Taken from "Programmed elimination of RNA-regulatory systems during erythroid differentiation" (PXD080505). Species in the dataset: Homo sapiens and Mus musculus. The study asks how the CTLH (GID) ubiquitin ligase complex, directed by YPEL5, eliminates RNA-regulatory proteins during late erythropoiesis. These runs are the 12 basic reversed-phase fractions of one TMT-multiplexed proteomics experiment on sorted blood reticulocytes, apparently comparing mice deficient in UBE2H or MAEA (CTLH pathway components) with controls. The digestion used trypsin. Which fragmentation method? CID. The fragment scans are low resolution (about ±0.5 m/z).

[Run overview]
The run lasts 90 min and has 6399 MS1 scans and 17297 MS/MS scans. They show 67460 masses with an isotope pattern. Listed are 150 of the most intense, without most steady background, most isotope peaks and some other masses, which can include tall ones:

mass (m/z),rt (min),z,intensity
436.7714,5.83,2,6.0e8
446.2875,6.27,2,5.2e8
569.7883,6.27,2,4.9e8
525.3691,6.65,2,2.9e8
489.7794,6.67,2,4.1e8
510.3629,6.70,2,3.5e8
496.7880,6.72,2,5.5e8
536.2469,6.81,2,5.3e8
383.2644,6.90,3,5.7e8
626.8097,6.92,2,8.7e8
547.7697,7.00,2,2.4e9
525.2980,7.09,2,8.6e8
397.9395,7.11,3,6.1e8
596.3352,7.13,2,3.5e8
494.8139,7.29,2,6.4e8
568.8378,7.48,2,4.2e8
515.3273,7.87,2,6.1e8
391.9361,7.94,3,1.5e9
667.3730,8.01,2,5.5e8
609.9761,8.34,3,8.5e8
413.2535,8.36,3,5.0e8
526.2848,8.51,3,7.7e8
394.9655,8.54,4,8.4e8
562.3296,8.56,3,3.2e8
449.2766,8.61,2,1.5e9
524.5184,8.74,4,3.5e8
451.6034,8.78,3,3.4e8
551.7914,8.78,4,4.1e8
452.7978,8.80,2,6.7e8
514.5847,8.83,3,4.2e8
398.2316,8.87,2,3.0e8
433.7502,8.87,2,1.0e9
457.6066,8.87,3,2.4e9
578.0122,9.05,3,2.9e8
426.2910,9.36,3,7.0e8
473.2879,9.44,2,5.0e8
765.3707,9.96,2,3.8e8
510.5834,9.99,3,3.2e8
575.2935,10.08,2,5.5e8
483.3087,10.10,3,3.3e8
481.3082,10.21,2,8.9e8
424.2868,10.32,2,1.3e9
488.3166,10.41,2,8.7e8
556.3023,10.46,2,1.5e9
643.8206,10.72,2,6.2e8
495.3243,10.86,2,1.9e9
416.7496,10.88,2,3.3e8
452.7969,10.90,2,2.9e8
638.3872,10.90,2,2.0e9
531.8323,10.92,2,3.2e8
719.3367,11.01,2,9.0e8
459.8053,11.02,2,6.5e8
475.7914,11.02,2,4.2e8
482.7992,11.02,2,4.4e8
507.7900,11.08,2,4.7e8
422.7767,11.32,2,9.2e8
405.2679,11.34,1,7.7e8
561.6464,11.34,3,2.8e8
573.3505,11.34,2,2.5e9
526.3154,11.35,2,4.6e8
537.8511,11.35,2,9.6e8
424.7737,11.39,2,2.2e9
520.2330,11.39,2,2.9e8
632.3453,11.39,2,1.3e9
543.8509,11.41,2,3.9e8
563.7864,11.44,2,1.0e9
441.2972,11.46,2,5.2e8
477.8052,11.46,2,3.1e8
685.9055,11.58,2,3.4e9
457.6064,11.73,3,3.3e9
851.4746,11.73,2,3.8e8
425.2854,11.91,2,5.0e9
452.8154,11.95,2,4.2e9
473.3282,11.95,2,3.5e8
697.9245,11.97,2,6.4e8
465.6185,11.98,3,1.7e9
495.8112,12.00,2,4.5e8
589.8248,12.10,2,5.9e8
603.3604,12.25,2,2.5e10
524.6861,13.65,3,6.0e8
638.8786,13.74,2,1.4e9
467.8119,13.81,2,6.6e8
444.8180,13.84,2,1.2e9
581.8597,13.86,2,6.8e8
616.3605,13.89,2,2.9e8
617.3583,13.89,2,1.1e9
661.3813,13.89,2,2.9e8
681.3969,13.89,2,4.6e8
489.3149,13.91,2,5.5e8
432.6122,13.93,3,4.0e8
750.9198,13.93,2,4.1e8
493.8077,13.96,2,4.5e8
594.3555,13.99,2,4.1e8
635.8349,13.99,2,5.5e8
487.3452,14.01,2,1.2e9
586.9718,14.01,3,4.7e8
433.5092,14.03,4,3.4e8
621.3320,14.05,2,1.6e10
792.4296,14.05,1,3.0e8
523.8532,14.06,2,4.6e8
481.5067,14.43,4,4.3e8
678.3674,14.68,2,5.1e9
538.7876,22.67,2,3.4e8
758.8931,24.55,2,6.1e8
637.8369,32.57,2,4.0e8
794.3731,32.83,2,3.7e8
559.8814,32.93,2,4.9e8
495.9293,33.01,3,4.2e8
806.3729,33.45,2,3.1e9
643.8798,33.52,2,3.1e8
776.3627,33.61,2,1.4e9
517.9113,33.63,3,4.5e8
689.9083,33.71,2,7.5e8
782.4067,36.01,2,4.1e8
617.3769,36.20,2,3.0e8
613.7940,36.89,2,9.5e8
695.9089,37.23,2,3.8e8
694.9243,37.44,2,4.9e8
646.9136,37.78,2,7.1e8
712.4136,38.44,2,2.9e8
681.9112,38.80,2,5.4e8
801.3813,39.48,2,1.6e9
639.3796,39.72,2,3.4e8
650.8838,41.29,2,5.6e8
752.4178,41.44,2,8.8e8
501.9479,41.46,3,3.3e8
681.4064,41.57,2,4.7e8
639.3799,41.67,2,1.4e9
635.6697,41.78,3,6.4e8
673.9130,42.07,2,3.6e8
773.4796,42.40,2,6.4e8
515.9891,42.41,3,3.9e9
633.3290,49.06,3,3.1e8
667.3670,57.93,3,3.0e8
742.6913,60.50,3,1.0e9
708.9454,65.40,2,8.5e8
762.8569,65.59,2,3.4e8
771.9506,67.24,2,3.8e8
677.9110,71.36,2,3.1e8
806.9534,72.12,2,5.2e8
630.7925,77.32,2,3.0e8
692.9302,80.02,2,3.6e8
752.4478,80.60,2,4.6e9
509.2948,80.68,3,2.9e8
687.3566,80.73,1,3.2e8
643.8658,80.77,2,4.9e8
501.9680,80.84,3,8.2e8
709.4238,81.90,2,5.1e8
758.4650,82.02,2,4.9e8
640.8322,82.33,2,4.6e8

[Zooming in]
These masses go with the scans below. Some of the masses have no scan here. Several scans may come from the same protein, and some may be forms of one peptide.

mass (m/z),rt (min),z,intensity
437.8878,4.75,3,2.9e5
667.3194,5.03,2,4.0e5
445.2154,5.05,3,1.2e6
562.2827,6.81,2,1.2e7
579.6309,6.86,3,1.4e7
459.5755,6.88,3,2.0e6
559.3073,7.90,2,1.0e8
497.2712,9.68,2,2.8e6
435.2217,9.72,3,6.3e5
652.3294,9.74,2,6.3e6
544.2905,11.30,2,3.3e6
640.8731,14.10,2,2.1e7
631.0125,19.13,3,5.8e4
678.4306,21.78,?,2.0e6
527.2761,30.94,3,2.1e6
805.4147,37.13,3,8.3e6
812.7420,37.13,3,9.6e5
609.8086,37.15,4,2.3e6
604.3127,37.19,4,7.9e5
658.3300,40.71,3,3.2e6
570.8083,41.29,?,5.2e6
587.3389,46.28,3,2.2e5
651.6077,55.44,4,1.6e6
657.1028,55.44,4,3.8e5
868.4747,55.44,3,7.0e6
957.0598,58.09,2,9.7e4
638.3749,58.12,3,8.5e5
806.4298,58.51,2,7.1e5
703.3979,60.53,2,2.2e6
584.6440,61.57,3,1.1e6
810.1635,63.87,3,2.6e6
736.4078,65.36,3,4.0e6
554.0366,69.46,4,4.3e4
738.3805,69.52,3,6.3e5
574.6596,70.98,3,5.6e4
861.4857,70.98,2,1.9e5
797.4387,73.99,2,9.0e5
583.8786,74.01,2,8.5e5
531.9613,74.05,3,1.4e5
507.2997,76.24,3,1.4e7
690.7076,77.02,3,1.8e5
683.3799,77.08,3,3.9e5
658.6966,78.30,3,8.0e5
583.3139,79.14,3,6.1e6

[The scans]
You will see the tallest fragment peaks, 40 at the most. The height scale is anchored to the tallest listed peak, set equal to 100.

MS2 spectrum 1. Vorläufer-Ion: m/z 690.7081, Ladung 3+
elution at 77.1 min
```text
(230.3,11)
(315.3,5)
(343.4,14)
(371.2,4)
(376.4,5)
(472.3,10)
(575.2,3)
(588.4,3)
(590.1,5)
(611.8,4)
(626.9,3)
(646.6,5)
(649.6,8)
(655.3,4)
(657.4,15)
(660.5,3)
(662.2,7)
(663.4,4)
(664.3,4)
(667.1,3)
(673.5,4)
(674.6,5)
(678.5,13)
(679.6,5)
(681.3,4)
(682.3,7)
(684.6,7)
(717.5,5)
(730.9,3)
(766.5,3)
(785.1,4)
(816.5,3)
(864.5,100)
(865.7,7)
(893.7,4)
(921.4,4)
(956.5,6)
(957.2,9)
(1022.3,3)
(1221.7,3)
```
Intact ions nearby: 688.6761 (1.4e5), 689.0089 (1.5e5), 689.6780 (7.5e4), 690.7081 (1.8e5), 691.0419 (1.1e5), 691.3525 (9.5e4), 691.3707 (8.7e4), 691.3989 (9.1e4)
Top candidate: [+229.1629]-IPVAFPTGDANSLC[+57.0215]K[+229.1629] with a sodium ion in place of a proton (+21.982 Da) (unlocalised)
P(correct): 90%
Ions assigned: a1 at 315.3, b1 at 343.4, y1 at 376.4, y3 at 649.6, y10²⁺ at 657.4, y11²⁺ at 730.9, y12²⁺ at 766.5, y14²⁺ at 864.5

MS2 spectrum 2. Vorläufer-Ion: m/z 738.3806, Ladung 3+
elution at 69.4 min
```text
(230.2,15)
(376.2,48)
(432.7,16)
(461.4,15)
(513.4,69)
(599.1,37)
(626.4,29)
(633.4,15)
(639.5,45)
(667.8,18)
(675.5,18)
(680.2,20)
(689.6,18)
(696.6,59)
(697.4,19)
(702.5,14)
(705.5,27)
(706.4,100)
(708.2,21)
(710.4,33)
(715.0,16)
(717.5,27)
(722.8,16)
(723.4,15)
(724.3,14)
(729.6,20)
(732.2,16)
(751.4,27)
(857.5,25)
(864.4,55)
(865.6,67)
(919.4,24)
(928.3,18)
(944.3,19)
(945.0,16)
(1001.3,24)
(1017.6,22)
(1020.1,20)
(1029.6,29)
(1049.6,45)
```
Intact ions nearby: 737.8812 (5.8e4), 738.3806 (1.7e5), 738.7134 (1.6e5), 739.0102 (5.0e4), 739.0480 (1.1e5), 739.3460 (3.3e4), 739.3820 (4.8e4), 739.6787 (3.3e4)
Top candidate: [+229.1629]-SAYEALGQFC[+57.0215]C[+57.0215]ALHK[+229.1629]
P(correct): 99%
Ions assigned: y1 at 376.2, b7²⁺ at 461.4, y2 at 513.4, b9²⁺ at 599.1, y3 at 626.4, y9²⁺ at 675.5, b4 at 680.2, y4 at 697.4, a5 or y10-NH3²⁺ at 723.4, y10²⁺ at 732.2, b5 at 751.4, y5 at 857.5, b6 at 864.4, b14²⁺ at 919.4, y6 at 1017.6, b8 at 1049.6

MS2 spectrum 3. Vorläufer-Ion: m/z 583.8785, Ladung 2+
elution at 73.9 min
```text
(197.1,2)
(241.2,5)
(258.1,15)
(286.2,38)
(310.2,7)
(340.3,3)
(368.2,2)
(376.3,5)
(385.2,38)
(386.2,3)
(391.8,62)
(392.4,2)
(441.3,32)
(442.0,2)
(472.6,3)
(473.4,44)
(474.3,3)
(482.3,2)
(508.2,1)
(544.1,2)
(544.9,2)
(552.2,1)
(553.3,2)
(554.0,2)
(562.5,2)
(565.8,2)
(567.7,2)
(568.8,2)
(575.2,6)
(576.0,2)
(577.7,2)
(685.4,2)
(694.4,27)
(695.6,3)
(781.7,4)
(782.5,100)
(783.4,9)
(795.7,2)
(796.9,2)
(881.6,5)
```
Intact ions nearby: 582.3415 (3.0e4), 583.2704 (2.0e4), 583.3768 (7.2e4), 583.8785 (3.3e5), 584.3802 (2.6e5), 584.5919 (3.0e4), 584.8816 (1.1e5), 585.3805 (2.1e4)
Top candidate: WVVPVLPK[+229.1629]
P(correct): 98%
Ions assigned: a2 at 258.1, b2 at 286.2, y1 at 376.3, b3 at 385.2, b3 13C at 386.2, y5²⁺ at 391.8, y6²⁺ at 441.3, y2 at 473.4, y2 13C at 474.3, b4 at 482.3, b6 at 694.4, y5 at 782.5, y5 13C at 783.4, y6 at 881.6

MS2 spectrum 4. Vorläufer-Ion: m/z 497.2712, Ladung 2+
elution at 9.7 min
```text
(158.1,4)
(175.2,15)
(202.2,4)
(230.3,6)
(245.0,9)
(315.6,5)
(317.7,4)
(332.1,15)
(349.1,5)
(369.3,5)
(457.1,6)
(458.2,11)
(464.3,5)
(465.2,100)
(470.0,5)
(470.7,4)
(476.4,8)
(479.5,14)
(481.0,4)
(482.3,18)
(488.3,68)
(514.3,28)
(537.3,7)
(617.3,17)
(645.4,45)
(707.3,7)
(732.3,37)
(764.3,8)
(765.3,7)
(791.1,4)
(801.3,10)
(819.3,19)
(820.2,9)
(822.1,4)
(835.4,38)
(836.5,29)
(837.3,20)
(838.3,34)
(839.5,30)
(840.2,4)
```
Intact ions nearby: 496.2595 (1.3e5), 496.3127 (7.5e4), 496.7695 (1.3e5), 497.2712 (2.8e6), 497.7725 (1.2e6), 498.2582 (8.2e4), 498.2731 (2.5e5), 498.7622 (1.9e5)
Top candidate: [+229.1629]-GGLGMSSR
P(correct): 99%
Ions assigned: y1-NH3 at 158.1, y1 at 175.2, y2-NH3 at 245.0, y3-NH3 at 332.1, y3 at 349.1, p-H2O²⁺ at 488.3, b4 at 514.3, y5 at 537.3, a5 at 617.3, b5 at 645.4, y7 at 707.3, b6 at 732.3, b7-H2O at 801.3, b7 at 819.3, b7 13C at 820.2

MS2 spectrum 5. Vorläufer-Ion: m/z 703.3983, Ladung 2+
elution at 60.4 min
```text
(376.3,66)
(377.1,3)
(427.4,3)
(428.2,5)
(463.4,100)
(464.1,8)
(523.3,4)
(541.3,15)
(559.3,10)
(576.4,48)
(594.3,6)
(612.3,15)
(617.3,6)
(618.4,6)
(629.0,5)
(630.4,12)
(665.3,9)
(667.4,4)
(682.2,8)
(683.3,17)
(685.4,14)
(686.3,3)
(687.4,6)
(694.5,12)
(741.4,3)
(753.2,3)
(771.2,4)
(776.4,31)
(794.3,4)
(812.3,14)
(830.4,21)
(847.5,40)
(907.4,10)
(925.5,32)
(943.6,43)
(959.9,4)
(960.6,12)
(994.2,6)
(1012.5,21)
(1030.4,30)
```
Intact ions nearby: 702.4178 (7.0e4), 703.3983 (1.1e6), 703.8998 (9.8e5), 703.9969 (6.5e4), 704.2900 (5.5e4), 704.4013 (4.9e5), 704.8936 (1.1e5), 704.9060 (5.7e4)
Top candidate: TASWLAAELSK[+229.1629]
P(correct): 99%
Ions assigned: y1 at 376.3, b4-H2O at 428.2, y2 at 463.4, b5-H2O at 541.3, b5 at 559.3, y3 at 576.4, b6-H2O at 612.3, y9²⁺ at 617.3, b6 at 630.4, b7-H2O at 683.3, y4-H2O at 687.4, p-H2O²⁺ at 694.5, y5 at 776.4, b8-H2O at 812.3, b8 at 830.4, y6 at 847.5, b9-H2O at 925.5, b9 or y7-NH3 at 943.6, y7 at 960.6, b10-H2O at 1012.5, b10 at 1030.4

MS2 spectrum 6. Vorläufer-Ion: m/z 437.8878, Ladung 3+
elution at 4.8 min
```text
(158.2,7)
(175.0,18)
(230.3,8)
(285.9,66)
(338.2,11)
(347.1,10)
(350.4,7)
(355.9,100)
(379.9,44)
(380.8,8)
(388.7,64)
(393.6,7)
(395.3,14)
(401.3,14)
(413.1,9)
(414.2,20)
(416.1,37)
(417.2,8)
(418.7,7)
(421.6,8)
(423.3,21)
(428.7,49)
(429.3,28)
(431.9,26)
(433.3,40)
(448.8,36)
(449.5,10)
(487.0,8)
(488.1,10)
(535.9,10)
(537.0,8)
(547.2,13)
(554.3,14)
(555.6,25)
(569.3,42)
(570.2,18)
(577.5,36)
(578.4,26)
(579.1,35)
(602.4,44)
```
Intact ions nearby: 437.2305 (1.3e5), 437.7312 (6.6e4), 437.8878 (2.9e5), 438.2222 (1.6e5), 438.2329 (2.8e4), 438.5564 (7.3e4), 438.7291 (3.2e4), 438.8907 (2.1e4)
Top candidate: [+229.1629]-GEADRDTYR
P(correct): 99%
Ions assigned: y1-NH3 at 158.2, y1 at 175.0, y2 at 338.2, y5²⁺ at 355.9, b5²⁺ at 379.9, y6²⁺ at 413.1, b2 at 416.1, b2 13C at 417.2, y7²⁺ at 448.8, b7²⁺ at 488.1, y4 at 554.3, b8²⁺ at 569.3, b4 at 602.4

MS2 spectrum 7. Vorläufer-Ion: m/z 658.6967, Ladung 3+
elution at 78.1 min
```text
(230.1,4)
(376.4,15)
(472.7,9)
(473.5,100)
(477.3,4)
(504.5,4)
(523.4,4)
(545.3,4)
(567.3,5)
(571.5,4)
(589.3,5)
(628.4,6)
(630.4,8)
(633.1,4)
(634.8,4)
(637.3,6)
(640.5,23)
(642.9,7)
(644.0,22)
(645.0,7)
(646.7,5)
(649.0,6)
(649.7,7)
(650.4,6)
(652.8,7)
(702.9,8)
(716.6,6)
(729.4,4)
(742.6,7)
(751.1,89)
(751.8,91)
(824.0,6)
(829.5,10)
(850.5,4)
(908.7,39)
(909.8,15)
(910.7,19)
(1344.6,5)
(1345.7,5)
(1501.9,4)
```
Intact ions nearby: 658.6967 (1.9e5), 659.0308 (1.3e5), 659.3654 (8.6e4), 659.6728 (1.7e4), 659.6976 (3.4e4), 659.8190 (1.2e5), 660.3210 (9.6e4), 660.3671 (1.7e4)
Top candidate: [+229.1629]-SC[+57.0215]VITYLAQVDPK[+229.1629] + a sodium ion in place of a proton (+21.982 Da) (site open)
P(correct): 90%
Ions assigned: y1 at 376.4, y2 at 473.5, b11-H2O²⁺ at 742.6, b11²⁺ at 751.8, y12²⁺ at 829.5, y6 at 908.7, y6 13C at 909.8, b11 at 1501.9

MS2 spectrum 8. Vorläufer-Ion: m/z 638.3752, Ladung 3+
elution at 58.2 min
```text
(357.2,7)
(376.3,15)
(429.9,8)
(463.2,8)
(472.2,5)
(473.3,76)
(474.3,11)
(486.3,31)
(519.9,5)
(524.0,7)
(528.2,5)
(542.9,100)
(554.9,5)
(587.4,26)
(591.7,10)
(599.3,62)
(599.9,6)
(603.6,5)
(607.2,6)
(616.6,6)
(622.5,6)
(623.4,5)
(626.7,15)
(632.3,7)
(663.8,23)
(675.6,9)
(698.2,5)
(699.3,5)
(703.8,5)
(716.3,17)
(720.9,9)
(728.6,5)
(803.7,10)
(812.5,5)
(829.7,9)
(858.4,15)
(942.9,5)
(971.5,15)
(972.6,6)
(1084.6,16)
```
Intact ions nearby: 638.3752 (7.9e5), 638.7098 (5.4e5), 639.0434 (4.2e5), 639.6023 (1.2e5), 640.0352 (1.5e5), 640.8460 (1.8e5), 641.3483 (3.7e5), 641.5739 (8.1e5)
Top candidate: [+229.1629]-GTEQGGVLLLENPK[+229.1629]
P(correct): 99%
Ions assigned: y1 at 376.3, b7²⁺ at 429.9, y2 at 473.3, y2 13C at 474.3, b8²⁺ at 486.3, b9²⁺ at 542.9, y3 at 587.4, b10²⁺ at 599.3, b11²⁺ at 663.8, y4 at 716.3, b12²⁺ at 720.9, y5-NH3 at 812.5, y5 at 829.7, b7 at 858.4, b8 at 971.5, b8 13C at 972.6, b9 at 1084.6

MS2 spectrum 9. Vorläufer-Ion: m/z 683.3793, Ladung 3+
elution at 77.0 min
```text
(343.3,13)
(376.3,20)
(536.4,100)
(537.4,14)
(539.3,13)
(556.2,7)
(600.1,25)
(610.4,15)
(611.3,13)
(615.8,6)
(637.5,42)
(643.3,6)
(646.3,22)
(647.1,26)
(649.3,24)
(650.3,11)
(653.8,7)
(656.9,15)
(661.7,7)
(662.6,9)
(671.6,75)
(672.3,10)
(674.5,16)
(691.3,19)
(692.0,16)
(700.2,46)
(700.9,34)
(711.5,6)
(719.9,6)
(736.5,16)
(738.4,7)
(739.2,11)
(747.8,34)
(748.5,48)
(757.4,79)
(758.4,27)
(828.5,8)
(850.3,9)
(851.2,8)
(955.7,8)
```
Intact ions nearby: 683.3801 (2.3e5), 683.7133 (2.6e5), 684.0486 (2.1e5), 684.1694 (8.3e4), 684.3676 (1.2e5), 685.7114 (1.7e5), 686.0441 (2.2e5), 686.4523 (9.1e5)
Relative to scan 1, the neutral mass is about 21.99 Da lighter. Shared peaks include that scan's b1, y1 and y3. Shifted by that mass, divided by the ion's charge: scan 1's y10²⁺ to 646.3, y11²⁺ to 719.9.
Top candidate: [+229.1629]-IPVAFPTGDANSLC[+57.0215]K[+229.1629]
P(correct): 99%
Ions assigned: b1 at 343.3, y1 at 376.3, y2 at 536.4, y2 13C at 537.4, b3 at 539.3, b10²⁺ at 600.1, b4 at 610.4, y10²⁺ at 646.3, y3 at 649.3, y3 13C at 650.3, b11²⁺ at 656.9, b12²⁺ at 700.2, y11²⁺ at 719.9, y4 at 736.5, b13-H2O²⁺ at 747.8, b5 or b13²⁺ at 757.4, y5 at 850.3, b7 at 955.7

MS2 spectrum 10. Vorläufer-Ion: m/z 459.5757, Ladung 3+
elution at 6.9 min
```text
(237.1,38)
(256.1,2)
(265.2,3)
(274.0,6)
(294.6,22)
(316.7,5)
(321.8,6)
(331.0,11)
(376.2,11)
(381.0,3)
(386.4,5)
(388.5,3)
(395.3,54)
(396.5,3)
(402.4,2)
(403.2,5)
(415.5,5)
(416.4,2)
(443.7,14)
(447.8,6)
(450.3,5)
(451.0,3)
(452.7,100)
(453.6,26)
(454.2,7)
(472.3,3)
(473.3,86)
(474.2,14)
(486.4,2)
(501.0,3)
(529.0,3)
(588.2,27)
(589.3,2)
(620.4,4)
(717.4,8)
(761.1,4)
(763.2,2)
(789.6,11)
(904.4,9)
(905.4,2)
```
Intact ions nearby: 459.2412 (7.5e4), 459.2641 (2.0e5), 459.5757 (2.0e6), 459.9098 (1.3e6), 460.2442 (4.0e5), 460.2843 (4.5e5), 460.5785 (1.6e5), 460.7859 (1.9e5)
Top candidate: HGAHGSLEDPK[+229.1629]
P(correct): 99%
Ions assigned: y2²⁺ at 237.1, b6²⁺ at 274.0, y3²⁺ at 294.6, b7²⁺ at 331.0, y1 at 376.2, b8²⁺ at 395.3, b4 at 403.2, b9-H2O²⁺ at 443.7, y6-H2O²⁺ at 450.3, b9²⁺ at 452.7, y2 at 473.3, y2 13C at 474.2, y3 at 588.2, y3 13C at 589.3, y10²⁺ at 620.4, y4 at 717.4, b9 at 904.4, b9 13C at 905.4

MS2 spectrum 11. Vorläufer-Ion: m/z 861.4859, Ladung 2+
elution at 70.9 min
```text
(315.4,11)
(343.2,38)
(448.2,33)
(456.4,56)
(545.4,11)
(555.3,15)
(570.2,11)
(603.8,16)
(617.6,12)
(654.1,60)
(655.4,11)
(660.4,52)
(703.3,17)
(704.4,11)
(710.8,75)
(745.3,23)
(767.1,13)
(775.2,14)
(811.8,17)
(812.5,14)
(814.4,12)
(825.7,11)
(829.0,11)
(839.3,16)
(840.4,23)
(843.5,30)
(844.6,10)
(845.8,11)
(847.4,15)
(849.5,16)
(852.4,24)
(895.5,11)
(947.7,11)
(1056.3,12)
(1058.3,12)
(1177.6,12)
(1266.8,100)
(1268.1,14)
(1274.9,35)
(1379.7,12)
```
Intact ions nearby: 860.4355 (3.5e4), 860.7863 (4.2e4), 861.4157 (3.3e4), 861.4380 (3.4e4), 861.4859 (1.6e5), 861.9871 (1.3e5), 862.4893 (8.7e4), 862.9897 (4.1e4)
Top candidate: [+229.1629]-LLPLTQYTDSSVR
P(correct): 99%
Ions assigned: a1 at 315.4, b1 at 343.2, y4 at 448.2, b2 at 456.4, y5-H2O at 545.4, p-H2O²⁺ at 852.4, b6 at 895.5, y9 at 1056.3, y11 at 1266.8, b9 at 1274.9, y12 at 1379.7

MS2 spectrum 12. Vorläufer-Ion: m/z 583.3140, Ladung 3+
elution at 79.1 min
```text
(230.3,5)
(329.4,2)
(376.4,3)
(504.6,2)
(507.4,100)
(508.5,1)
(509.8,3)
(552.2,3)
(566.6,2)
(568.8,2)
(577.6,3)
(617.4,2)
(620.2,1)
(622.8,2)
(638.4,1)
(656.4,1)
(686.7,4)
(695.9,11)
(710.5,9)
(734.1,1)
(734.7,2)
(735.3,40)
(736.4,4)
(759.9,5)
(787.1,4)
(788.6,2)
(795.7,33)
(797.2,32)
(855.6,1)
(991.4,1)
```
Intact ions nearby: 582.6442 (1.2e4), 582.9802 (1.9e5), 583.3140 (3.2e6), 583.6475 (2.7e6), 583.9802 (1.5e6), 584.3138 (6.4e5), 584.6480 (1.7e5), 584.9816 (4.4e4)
Top candidate: [+229.1629]-VC[+57.0215]MDFNIIQK[+229.1629], carrying a sodium ion in place of a proton (+21.982 Da) at an undetermined site
P(correct): 40%
Ions assigned: b1 at 329.4, y1 at 376.4, b6²⁺ at 509.8, p-H2O³⁺ at 577.6, y3 at 617.4, y9²⁺ at 710.5

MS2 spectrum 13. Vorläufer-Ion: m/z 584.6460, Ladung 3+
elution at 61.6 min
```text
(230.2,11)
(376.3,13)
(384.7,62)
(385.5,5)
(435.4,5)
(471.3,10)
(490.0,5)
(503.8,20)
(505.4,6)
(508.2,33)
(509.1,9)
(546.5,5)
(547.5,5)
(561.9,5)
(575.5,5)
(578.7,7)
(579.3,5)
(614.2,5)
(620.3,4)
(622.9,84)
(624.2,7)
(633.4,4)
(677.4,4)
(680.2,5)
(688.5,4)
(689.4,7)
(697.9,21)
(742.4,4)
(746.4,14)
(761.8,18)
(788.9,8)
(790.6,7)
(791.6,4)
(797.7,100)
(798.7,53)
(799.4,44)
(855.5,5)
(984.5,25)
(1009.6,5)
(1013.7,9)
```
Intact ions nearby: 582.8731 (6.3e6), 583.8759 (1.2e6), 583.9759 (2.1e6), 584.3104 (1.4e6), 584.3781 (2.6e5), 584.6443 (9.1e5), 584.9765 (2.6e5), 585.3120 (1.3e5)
Top candidate: [+229.1629]-YDSFIELQEK[+229.1629] and a sodium ion in place of a proton (+21.982 Da), position not fixed by the fragments
P(correct): 90%
Ions assigned: y1 at 376.3, b6²⁺ at 503.8, y2 at 505.4, b2 at 508.2, b2 13C at 509.1, y7²⁺ at 579.3, y8²⁺ at 622.9, b8²⁺ at 624.2, y3 at 633.4, b4 at 742.4, y4 at 746.4, b5 at 855.5

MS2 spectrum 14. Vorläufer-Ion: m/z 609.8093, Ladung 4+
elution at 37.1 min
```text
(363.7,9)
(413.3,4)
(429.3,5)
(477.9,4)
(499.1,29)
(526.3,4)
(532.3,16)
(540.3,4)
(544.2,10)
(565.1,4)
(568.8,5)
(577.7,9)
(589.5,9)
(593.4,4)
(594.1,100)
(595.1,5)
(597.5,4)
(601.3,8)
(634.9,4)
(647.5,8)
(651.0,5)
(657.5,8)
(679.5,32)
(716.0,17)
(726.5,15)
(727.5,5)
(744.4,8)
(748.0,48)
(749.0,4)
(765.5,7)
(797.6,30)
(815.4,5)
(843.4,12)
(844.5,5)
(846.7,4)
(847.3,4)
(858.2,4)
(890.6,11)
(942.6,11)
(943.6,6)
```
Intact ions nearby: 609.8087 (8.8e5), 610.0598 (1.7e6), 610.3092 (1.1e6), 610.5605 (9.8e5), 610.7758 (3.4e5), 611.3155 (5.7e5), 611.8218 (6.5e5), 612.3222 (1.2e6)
Top candidate: [+229.1629]-AGVSISVVHGNLSEEAANQM[+15.9949]R with a sodium ion in place of a proton (+21.982 Da) (unlocalised)
P(correct): 90%
Ions assigned: y13³⁺ at 499.1, b4-H2O at 526.3, b9²⁺ at 540.3, b4 at 544.2, b10²⁺ at 568.8, y10²⁺ or y16³⁺ at 594.1, b5 at 657.5, y12²⁺ at 679.5, b6 at 744.4, y13²⁺ at 748.0, y14²⁺ at 797.6, b7 at 843.4, b7 13C at 844.5, y15²⁺ at 846.7, y16²⁺ at 890.6, b8 at 942.6, b8 13C at 943.6

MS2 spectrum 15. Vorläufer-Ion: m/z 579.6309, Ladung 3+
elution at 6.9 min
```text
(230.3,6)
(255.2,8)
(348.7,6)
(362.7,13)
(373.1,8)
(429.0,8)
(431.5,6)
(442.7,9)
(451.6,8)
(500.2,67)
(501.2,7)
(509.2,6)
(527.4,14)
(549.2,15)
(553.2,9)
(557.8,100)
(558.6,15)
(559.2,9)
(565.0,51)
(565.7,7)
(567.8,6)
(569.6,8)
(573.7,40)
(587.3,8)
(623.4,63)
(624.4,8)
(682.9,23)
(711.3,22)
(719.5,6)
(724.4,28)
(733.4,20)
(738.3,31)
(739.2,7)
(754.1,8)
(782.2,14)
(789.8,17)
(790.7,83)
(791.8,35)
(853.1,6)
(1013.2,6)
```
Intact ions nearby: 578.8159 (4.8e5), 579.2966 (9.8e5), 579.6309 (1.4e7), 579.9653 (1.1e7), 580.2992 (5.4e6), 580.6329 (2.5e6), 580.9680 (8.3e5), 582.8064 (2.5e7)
Top candidate: [+229.1629]-K[+229.1629]HC[+57.0215]DDSYTPR
P(correct): 99%
Ions assigned: y2-NH3 at 255.2, b2²⁺ at 362.7, y3 at 373.1, b3²⁺ at 442.7, b4²⁺ at 500.2, b5-NH3²⁺ or b5-H2O²⁺ at 549.2, b5²⁺ at 557.8, a1 at 559.2, p-H2O³⁺ at 573.7, b1 at 587.3, y5 at 623.4, y5 13C at 624.4, b7²⁺ at 682.9, b2 at 724.4, b8²⁺ at 733.4, y6 at 738.3, y6 13C at 739.2, b9²⁺ at 782.2, y8 at 1013.2

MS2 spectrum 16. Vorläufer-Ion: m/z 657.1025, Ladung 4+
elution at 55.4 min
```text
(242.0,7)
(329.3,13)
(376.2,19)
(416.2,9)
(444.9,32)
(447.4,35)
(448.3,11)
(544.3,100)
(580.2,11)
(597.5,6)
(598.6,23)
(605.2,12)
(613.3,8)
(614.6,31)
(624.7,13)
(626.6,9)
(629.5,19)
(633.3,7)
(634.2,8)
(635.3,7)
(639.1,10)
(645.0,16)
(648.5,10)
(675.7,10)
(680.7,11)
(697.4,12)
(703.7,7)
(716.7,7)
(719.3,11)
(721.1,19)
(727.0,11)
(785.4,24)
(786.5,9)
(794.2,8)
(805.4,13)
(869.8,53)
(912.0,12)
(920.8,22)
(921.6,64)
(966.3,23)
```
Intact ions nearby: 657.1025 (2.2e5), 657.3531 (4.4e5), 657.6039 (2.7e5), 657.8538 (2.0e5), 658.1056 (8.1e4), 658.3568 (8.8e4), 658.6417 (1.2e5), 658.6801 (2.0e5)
Top candidate: [+229.1629]-SVQLQPGSYVAAGVEPGESAAK[+229.1629] with a sodium ion in place of a proton (+21.982 Da) (unlocalised)
P(correct): 40%
Ions assigned: y1 at 376.2, b2 at 416.2, y7²⁺ at 444.9, y2 at 447.4, y2 13C at 448.3, b3 at 544.3, y4 at 605.2, y11²⁺ at 634.2, b10²⁺ at 645.0, b11²⁺ at 680.7, y13²⁺ at 719.3, b5 at 785.4, b5 13C at 786.5, b14²⁺ at 794.2, b15²⁺ at 869.8, y17-H2O²⁺ at 912.0, y17²⁺ at 920.8

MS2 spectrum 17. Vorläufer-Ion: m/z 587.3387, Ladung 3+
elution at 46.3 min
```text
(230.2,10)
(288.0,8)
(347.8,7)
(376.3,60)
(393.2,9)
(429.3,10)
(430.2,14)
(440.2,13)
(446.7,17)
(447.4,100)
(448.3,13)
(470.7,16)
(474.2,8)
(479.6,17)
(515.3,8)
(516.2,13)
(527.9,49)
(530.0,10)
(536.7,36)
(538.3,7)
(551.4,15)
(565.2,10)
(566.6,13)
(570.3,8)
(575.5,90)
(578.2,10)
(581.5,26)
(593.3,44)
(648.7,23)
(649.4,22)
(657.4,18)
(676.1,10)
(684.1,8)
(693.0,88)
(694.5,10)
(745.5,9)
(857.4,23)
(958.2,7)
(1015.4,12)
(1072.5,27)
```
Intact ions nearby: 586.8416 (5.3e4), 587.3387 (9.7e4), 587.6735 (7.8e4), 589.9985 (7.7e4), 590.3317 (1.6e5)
Top candidate: [+229.1629]-SLTYYTNLQAK[+229.1629]
P(correct): 99%
Ions assigned: y3²⁺ at 288.0, b4²⁺ at 347.8, y1 at 376.3, b5²⁺ or y2-H2O at 429.3, b2 at 430.2, y2 at 447.4, y2 13C at 448.3, b6-H2O²⁺ at 470.7, b6²⁺ at 479.6, b7-H2O²⁺ at 527.9, b7²⁺ at 536.7, y3 at 575.5, p-H2O³⁺ at 581.5, b8²⁺ at 593.3, b10-H2O²⁺ at 684.1, b10²⁺ at 693.0, b4 at 694.5, b5 at 857.4, b7 at 1072.5

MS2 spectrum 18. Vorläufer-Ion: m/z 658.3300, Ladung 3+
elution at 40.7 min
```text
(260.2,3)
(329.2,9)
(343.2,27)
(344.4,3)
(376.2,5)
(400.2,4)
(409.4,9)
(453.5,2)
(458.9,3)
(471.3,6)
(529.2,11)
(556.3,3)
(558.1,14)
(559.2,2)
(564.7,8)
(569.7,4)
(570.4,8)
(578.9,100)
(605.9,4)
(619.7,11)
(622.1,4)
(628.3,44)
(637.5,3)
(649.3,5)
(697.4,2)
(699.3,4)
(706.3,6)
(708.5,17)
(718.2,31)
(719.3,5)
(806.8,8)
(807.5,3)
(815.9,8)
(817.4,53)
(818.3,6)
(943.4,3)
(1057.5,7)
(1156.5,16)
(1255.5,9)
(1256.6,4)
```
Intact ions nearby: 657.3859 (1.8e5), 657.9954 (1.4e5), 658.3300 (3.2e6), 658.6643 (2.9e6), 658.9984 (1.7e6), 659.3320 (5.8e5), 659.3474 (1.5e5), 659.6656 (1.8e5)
Top candidate: [+229.1629]-VPSWEDNVVC[+57.0215]SQPAR
P(correct): 99%
Ions assigned: b1 at 329.2, y3 at 343.2, y7-H2O²⁺ at 400.2, y7²⁺ at 409.4, y8²⁺ at 458.9, y4 at 471.3, b7²⁺ at 529.2, y5 at 558.1, y5 13C at 559.2, b8-H2O²⁺ at 569.7, b8²⁺ at 578.9, b9-H2O²⁺ or b9-NH3²⁺ at 619.7, b9²⁺ at 628.3, b10²⁺ at 708.5, y6 at 718.2, y6 13C at 719.3, b12-H2O²⁺ at 806.8, b12²⁺ at 815.9, y7 at 817.4, y7 13C at 818.3, b6 at 943.4, b7 at 1057.5, b8 at 1156.5, b9 at 1255.5, b9 13C at 1256.6

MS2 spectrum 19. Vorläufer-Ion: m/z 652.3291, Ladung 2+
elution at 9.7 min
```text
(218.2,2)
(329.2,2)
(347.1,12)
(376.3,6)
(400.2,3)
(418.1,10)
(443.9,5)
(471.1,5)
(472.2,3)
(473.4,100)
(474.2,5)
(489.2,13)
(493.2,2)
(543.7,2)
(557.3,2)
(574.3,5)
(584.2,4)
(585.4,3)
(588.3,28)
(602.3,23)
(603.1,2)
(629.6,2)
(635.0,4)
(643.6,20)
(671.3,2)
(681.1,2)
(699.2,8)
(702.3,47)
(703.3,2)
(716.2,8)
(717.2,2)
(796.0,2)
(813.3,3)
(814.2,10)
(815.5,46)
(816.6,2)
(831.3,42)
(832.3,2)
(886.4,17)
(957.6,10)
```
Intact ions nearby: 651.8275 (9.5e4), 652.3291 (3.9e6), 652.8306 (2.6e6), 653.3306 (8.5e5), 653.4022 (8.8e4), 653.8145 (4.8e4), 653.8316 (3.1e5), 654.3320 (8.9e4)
Top candidate: C[+57.0215]GEAALNDPK[+229.1629]
P(correct): 99%
Ions assigned: b2 at 218.2, b3 at 347.1, y1 at 376.3, b4-H2O at 400.2, b4 at 418.1, y6²⁺ at 443.9, b5-H2O at 471.1, y2 at 473.4, y2 13C at 474.2, b5 at 489.2, y8²⁺ at 543.7, a6 at 574.3, b6-H2O at 584.2, y3 at 588.3, b6 at 602.3, b6 13C at 603.1, p-H2O²⁺ at 643.6, b7-NH3 at 699.2, y4 at 702.3, y4 13C at 703.3, b7 at 716.2, b7 13C at 717.2, b8-H2O at 813.3, b8-NH3 at 814.2, y5 at 815.5, y5 13C at 816.6, b8 at 831.3, b8 13C at 832.3, y6 at 886.4, y7 at 957.6

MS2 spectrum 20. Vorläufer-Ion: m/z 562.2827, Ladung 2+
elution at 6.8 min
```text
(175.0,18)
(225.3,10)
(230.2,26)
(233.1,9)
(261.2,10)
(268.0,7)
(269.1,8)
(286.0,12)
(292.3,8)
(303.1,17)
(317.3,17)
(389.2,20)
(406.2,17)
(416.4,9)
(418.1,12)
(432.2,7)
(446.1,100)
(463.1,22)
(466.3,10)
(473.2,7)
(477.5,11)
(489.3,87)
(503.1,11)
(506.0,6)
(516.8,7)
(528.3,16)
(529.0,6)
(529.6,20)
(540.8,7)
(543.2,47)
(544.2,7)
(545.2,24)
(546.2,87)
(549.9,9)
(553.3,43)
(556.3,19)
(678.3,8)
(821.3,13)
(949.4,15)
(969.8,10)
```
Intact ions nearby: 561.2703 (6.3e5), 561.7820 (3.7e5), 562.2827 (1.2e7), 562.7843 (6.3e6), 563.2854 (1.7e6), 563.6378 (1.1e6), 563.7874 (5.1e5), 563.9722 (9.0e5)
Top candidate: [+229.1629]-SEDPYQR
P(correct): 95%
Ions assigned: y1 at 175.0, y2-NH3 at 286.0, y2 at 303.1, a2 at 418.1, b2 at 446.1, y3 at 466.3, b3-H2O at 543.2, p-H2O²⁺ at 553.3, y5 at 678.3, b5 at 821.3, b6 at 949.4

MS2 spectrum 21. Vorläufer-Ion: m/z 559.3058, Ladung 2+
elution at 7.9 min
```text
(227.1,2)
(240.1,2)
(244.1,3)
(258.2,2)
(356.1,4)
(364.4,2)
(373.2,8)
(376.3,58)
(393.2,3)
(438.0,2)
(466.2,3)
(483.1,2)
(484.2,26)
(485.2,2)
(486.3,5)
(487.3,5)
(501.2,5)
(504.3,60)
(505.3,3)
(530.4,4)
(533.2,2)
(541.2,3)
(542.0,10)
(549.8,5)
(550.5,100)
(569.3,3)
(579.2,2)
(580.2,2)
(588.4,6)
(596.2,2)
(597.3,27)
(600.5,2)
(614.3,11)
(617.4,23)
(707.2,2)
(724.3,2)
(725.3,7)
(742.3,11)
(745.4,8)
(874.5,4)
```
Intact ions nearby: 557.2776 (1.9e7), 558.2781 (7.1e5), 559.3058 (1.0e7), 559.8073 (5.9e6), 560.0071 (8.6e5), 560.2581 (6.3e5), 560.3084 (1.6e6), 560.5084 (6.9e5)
Top candidate: QDEQLQK[+229.1629]
P(correct): 99%
Ions assigned: b2-NH3 at 227.1, b2 at 244.1, b3-NH3 at 356.1, y1 at 376.3, b4-H2O at 483.1, b4-NH3 at 484.2, b4-NH3 13C at 485.2, y2-NH3 at 487.3, b4 at 501.2, y2 at 504.3, y2 13C at 505.3, p-H2O²⁺ at 550.5, b5-H2O at 596.2, b5-NH3 at 597.3, b5 at 614.3, y3 at 617.4, b6-H2O at 724.3, b6-NH3 at 725.3, b6 at 742.3, y4 at 745.4, y5 at 874.5

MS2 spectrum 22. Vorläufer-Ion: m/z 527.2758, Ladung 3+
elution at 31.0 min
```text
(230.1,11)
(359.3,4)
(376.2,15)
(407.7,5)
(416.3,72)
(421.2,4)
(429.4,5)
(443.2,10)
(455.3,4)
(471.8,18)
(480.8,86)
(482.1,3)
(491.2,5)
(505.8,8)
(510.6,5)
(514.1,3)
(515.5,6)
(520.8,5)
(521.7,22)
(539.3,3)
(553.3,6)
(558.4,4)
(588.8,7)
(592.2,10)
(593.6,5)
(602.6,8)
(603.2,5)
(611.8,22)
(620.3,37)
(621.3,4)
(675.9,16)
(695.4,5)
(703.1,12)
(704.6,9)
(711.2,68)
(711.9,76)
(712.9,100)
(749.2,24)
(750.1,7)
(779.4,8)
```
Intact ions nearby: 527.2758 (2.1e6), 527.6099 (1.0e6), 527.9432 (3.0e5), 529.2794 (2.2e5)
Top candidate: unassigned

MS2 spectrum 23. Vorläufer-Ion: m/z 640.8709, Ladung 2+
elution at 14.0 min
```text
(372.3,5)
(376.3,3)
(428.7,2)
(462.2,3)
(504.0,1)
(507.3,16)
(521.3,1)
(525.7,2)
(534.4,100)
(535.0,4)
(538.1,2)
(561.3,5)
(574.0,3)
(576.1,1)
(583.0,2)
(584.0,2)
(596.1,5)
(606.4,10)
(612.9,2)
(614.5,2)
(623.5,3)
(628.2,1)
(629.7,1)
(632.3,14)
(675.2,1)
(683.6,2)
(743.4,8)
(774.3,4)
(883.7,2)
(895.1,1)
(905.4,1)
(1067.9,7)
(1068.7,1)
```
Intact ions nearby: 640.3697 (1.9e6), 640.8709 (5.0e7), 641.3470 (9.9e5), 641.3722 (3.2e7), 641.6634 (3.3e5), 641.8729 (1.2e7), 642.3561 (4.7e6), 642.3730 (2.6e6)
Top candidate: NVPNLHVMK[+229.1629]
P(correct): 99%
Ions assigned: y4²⁺ at 372.3, y1 at 376.3, y5²⁺ at 428.7, y2 at 507.3, b5-NH3 at 521.3, y7²⁺ at 534.4, y3 at 606.4, y4 at 743.4, b7 at 774.3

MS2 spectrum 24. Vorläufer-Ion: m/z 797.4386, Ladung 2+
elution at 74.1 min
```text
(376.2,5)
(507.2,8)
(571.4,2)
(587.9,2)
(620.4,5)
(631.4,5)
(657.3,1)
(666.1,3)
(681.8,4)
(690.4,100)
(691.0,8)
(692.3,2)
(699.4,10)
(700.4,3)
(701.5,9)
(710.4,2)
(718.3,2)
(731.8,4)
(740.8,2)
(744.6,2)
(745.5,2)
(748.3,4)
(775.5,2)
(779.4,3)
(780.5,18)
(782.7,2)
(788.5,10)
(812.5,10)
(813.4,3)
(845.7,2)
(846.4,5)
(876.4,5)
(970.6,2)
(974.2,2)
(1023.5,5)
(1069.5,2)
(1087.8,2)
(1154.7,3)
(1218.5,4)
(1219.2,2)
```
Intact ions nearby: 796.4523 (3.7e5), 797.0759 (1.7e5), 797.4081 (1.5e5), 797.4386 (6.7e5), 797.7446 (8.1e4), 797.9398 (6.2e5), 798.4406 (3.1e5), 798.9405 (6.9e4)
Top candidate: LTPQMFQQLMK[+229.1629]
P(correct): 99%
Ions assigned: y1 at 376.2, y2 at 507.2, y3 at 620.4, y9²⁺ at 690.4, b6 at 718.3, y10²⁺ at 740.8, y4 at 748.3, p-H2O²⁺ at 788.5, b7 at 846.4, y5 at 876.4, y6 at 1023.5, b9-H2O at 1069.5, y7 at 1154.7, b10 at 1218.5

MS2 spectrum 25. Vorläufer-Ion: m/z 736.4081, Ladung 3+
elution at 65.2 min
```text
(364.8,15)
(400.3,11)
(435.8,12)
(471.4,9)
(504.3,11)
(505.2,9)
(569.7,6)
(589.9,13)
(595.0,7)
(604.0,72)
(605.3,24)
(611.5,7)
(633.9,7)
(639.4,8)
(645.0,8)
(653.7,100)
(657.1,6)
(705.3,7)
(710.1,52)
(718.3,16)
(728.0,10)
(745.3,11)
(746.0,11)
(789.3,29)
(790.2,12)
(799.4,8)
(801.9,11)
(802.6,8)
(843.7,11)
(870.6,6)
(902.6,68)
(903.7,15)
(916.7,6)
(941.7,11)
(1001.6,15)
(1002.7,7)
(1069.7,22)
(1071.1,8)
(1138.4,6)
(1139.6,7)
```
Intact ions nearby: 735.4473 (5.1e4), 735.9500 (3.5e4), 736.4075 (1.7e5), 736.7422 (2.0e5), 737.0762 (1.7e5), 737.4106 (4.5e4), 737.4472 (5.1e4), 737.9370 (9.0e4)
Top candidate: [+229.1629]-ADLQAAAAQHVLALTGAGSGR
P(correct): 99%
Ions assigned: b5²⁺ at 364.8, b6²⁺ at 400.3, b7²⁺ at 435.8, b8²⁺ at 471.4, y6 at 504.3, y12²⁺ at 569.7, b10-H2O²⁺ at 595.0, b10²⁺ at 604.0, y13²⁺ at 633.9, b4-H2O at 639.4, b11²⁺ at 653.7, y15²⁺ at 705.3, b12²⁺ at 710.1, y8 at 718.3, b13²⁺ at 745.3, y9 at 789.3, y9 13C at 790.2, b6 at 799.4, b14²⁺ at 801.9, b15-H2O²⁺ at 843.7, b7 at 870.6, y10 at 902.6, y10 13C at 903.7, b17²⁺ at 916.7, b8 at 941.7, y11 at 1001.6, y11 13C at 1002.7, b9 at 1069.7, y12 at 1138.4

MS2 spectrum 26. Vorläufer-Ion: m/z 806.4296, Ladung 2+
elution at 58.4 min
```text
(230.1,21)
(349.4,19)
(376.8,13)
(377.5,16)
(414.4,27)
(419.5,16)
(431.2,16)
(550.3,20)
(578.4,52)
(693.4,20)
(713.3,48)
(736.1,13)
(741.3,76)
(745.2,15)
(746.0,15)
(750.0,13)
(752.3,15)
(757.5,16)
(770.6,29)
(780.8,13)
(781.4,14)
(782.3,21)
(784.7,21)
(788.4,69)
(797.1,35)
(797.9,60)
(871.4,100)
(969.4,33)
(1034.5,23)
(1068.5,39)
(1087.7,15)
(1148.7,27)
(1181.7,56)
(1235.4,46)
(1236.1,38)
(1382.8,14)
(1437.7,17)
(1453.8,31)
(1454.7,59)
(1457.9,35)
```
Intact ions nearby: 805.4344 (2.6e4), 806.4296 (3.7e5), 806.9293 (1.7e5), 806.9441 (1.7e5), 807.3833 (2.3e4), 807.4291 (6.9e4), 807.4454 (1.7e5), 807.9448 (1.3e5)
Top candidate: [+229.1629]-FSNYPMVLGAQR
P(correct): 99%
Ions assigned: a1 at 349.4, y4 at 431.2, a3 at 550.3, b3 at 578.4, a4 at 713.3, b4 at 741.3, y7-NH3 at 757.5, p-H2O²⁺ at 797.1, y8 at 871.4, b6 at 969.4, y9 at 1034.5, b7 at 1068.5, y10 at 1148.7, b8 at 1181.7, y11 at 1235.4, b11 at 1437.7

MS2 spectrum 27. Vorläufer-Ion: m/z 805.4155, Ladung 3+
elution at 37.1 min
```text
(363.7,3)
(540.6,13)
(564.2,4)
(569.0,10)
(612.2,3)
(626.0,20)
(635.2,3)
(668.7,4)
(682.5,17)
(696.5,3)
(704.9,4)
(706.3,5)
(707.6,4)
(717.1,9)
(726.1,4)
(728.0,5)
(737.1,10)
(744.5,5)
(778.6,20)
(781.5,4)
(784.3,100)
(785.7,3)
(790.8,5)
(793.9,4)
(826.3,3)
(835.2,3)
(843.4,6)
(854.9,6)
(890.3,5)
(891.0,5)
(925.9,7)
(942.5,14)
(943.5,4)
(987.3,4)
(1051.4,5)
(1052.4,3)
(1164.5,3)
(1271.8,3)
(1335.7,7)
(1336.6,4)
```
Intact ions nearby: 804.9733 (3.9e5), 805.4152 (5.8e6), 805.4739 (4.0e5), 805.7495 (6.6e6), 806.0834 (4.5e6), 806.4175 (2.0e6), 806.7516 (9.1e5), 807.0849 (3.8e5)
Compared with scan 14, the neutral mass is about 21.98 Da lighter. Recurring here: scan 14's b6, b7, b8, b9²⁺ and b10²⁺. Moved by the same mass, divided by the ion's charge: scan 14's y13²⁺ to 737.1.
Top candidate: [+229.1629]-AGVSISVVHGNLSEEAANQM[+15.9949]R
P(correct): 99%
Ions assigned: b9²⁺ at 540.6, y4 at 564.2, b10²⁺ at 569.0, b11²⁺ at 626.0, y5 at 635.2, b12²⁺ at 682.5, y6 at 706.3, b13-H2O²⁺ at 717.1, b13²⁺ at 726.1, y13²⁺ at 737.1, b6 at 744.5, b14-H2O²⁺ at 781.5, y7 at 835.2, b7 at 843.4, b15²⁺ at 854.9, b16²⁺ at 890.3, b17²⁺ at 925.9, b8 at 942.5, b8 13C at 943.5, y9 at 1051.4, y9 13C at 1052.4, y10 at 1164.5

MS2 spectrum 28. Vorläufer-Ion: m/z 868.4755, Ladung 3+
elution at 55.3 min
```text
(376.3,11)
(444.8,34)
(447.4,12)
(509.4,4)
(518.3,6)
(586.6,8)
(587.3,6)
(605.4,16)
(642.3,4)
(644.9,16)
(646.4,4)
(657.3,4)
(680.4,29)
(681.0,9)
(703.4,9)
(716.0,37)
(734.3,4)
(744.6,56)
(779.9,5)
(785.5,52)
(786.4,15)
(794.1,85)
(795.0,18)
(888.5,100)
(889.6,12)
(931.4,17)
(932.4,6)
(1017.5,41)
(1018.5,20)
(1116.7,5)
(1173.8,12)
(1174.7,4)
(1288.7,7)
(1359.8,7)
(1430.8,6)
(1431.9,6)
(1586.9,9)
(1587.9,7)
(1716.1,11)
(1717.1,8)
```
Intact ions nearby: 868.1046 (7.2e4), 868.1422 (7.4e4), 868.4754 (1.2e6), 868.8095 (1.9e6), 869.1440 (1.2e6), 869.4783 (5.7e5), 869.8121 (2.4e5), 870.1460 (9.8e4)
Top candidate: [+229.1629]-SVQLQPGSYVAAGVEPGESAAK[+229.1629]
P(correct): 99%
Ions assigned: y1 at 376.3, y7²⁺ at 444.8, y2 at 447.4, y8²⁺ at 509.4, y3 at 518.3, y4 at 605.4, b10²⁺ at 644.9, b4 at 657.3, b11²⁺ at 680.4, b12²⁺ at 716.0, y5 at 734.3, b13²⁺ at 744.6, b5 at 785.5, b5 13C at 786.4, b14²⁺ at 794.1, y7 at 888.5, y7 13C at 889.6, y8 at 1017.5, y8 13C at 1018.5, y9 at 1116.7, y10 at 1173.8, y10 13C at 1174.7, b10 at 1288.7, b11 at 1359.8, b12 at 1430.8, b12 13C at 1431.9, b14 at 1586.9, b14 13C at 1587.9, b15 at 1716.1, b15 13C at 1717.1

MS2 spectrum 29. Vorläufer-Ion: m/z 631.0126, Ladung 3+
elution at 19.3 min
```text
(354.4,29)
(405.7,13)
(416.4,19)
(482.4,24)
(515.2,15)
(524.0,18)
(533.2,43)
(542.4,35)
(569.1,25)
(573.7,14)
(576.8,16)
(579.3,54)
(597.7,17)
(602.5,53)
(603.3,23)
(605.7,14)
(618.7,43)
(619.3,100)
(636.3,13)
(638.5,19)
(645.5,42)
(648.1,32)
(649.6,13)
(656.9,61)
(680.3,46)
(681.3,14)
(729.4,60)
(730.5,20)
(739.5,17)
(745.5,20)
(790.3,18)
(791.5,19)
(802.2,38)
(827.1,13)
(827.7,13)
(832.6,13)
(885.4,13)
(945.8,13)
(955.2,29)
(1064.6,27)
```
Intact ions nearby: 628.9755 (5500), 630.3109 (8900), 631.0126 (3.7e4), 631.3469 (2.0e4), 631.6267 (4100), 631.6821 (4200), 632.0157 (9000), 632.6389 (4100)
Top candidate: [+229.1629]-TALSPQQQQTYGAIR
P(correct): 99%
Ions assigned: y4 at 416.4, b3 at 515.2, y9-H2O²⁺ at 524.0, y9²⁺ at 533.2, b8²⁺ at 542.4, y5 at 579.3, b9-H2O²⁺ at 597.7, b4 at 602.5, y11²⁺ at 645.5, b10-H2O²⁺ at 648.1, b10²⁺ at 656.9, y6 at 680.3, y6 13C at 681.3, b11-H2O²⁺ at 729.4, y13²⁺ at 745.5, b13²⁺ at 802.2, y9 at 1064.6

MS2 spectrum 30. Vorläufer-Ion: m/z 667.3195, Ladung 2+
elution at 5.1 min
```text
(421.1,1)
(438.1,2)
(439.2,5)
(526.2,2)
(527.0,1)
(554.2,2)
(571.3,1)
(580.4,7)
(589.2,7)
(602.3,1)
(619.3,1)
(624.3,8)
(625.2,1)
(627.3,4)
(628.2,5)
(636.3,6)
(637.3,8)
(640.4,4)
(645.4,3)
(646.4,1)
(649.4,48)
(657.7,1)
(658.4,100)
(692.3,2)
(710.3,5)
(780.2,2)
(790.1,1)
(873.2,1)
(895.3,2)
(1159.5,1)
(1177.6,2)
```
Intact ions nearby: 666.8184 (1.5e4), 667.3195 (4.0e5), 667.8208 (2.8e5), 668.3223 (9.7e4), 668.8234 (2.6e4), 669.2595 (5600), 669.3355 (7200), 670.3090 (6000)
Relative to scan 6, this peptide measures about 21.98 Da heavier. The peaks in common include scan 6's y4. Shifted by that mass, divided by the ion's charge: that scan's b2 to 438.1, b4 to 624.3, b8²⁺ to 580.4.
Top candidate: [+229.1629]-GEADRDTYR and a sodium ion in place of a proton (+21.982 Da), position not fixed by the fragments
P(correct): 90%
Ions assigned: b2 at 438.1, y3 at 439.2, y4 at 554.2, b8²⁺ at 580.4, b4 at 624.3, b4 13C at 625.2, p-H2O²⁺ at 658.4, y5 at 710.3

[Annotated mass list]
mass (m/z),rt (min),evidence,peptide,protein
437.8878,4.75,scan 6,[+229.1629]-GEADRDTYR,Rps10
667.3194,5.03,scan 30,[+229.1629]-GEADRDTYR + a sodium ion in place of a proton (+21.982 Da) (site open),Rps10
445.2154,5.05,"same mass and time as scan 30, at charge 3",[+229.1629]-GEADRDTYR with a sodium ion in place of a proton (+21.982 Da) (unlocalised),Rps10
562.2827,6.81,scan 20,[+229.1629]-SEDPYQR,Ipo4
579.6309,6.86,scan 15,[+229.1629]-K[+229.1629]HC[+57.0215]DDSYTPR,Cpox
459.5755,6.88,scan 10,HGAHGSLEDPK[+229.1629],Ubac1
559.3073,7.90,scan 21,QDEQLQK[+229.1629],Clta
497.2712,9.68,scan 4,[+229.1629]-GGLGMSSR,Arhgef1
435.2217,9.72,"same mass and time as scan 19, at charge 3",C[+57.0215]GEAALNDPK[+229.1629],Cul1
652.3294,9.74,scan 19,C[+57.0215]GEAALNDPK[+229.1629],Cul1
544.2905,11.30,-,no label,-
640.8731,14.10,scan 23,NVPNLHVMK[+229.1629],Rps10 (or a close relative)
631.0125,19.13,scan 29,[+229.1629]-TALSPQQQQTYGAIR,Tmem63a
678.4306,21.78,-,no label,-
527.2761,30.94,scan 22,no label,-
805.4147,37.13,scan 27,[+229.1629]-AGVSISVVHGNLSEEAANQM[+15.9949]R,Cpox
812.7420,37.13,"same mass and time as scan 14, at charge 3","[+229.1629]-AGVSISVVHGNLSEEAANQM[+15.9949]R, carrying a sodium ion in place of a proton (+21.982 Da) at an undetermined site",Cpox
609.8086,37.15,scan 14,[+229.1629]-AGVSISVVHGNLSEEAANQM[+15.9949]R + a sodium ion in place of a proton (+21.982 Da) (site open),Cpox
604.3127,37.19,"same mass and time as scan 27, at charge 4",[+229.1629]-AGVSISVVHGNLSEEAANQM[+15.9949]R,Cpox
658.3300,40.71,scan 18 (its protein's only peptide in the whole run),[+229.1629]-VPSWEDNVVC[+57.0215]SQPAR,Tax1bp1 (rests on one peptide)
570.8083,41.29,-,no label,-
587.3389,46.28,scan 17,[+229.1629]-SLTYYTNLQAK[+229.1629],Tmem63a
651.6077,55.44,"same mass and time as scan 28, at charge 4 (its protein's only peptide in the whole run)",[+229.1629]-SVQLQPGSYVAAGVEPGESAAK[+229.1629],Fbxo7 (rests on one peptide)
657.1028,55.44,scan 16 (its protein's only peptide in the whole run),[+229.1629]-SVQLQPGSYVAAGVEPGESAAK[+229.1629] with a sodium ion in place of a proton (+21.982 Da) (unlocalised) (only a guess),"Fbxo7, if the peptide is right (rests on one peptide)"
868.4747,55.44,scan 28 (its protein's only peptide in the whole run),[+229.1629]-SVQLQPGSYVAAGVEPGESAAK[+229.1629],Fbxo7 (rests on one peptide)
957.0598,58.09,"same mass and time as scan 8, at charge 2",[+229.1629]-GTEQGGVLLLENPK[+229.1629],Iars1
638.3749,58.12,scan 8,[+229.1629]-GTEQGGVLLLENPK[+229.1629],Iars1
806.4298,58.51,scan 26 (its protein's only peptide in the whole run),[+229.1629]-FSNYPMVLGAQR,Trim21 (rests on one peptide)
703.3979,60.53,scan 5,TASWLAAELSK[+229.1629],Ddx19a (or a close relative)
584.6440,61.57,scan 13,[+229.1629]-YDSFIELQEK[+229.1629] with a sodium ion in place of a proton (+21.982 Da) (unlocalised),Farsb
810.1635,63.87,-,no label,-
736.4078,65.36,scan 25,[+229.1629]-ADLQAAAAQHVLALTGAGSGR,Hgh1
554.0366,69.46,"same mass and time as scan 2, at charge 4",[+229.1629]-SAYEALGQFC[+57.0215]C[+57.0215]ALHK[+229.1629],Ipo4
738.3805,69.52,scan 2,[+229.1629]-SAYEALGQFC[+57.0215]C[+57.0215]ALHK[+229.1629],Ipo4
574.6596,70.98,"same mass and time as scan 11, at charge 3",[+229.1629]-LLPLTQYTDSSVR,Hgh1
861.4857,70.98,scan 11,[+229.1629]-LLPLTQYTDSSVR,Hgh1
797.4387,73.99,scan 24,LTPQMFQQLMK[+229.1629],Eif4g1
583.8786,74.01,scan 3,WVVPVLPK[+229.1629],Usp9x (or a close relative)
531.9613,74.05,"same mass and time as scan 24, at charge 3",LTPQMFQQLMK[+229.1629],Eif4g1
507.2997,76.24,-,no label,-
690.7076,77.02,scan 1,[+229.1629]-IPVAFPTGDANSLC[+57.0215]K[+229.1629] with a sodium ion in place of a proton (+21.982 Da) (unlocalised),Dmxl1
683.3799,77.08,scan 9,[+229.1629]-IPVAFPTGDANSLC[+57.0215]K[+229.1629],Dmxl1
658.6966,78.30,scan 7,[+229.1629]-SC[+57.0215]VITYLAQVDPK[+229.1629] with a sodium ion in place of a proton (+21.982 Da); the site is not settled,Stard10
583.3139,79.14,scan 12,[+229.1629]-VC[+57.0215]MDFNIIQK[+229.1629] + a sodium ion in place of a proton (+21.982 Da) (site open) (only a guess),"Iars1, if the peptide is right"

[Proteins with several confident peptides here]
- Scans 2 and 20: 2 peptides of Importin-4 (Ipo4, Q8VI75). These scans cover residues 363-369 and 717-731 of its 1082 residues.
- Scans 6, 23 and 30: 2 peptides of Small ribosomal subunit protein eS10 (Rps10, P63325). These scans cover residues 39-47 and 120-128 of its 165 residues. 1 of the peptides could also come from a close relative.
- Scans 11 and 25: 2 peptides of Protein HGH1 homolog (Hgh1, Q8C3I8). These scans cover residues 40-60 and 211-223 of its 393 residues.
- Scans 14, 15 and 27: 2 peptides of Oxygen-dependent coproporphyrinogen-III oxidase, mitochondrial (Cpox, P36552). These scans cover residues 192-212 and 360-369 of its 443 residues.
- Scans 17 and 29: 2 peptides of Mechanosensitive cation channel TMEM63A (Tmem63a, Q91YT8). These scans cover residues 281-291 and 764-778 of its 804 residues.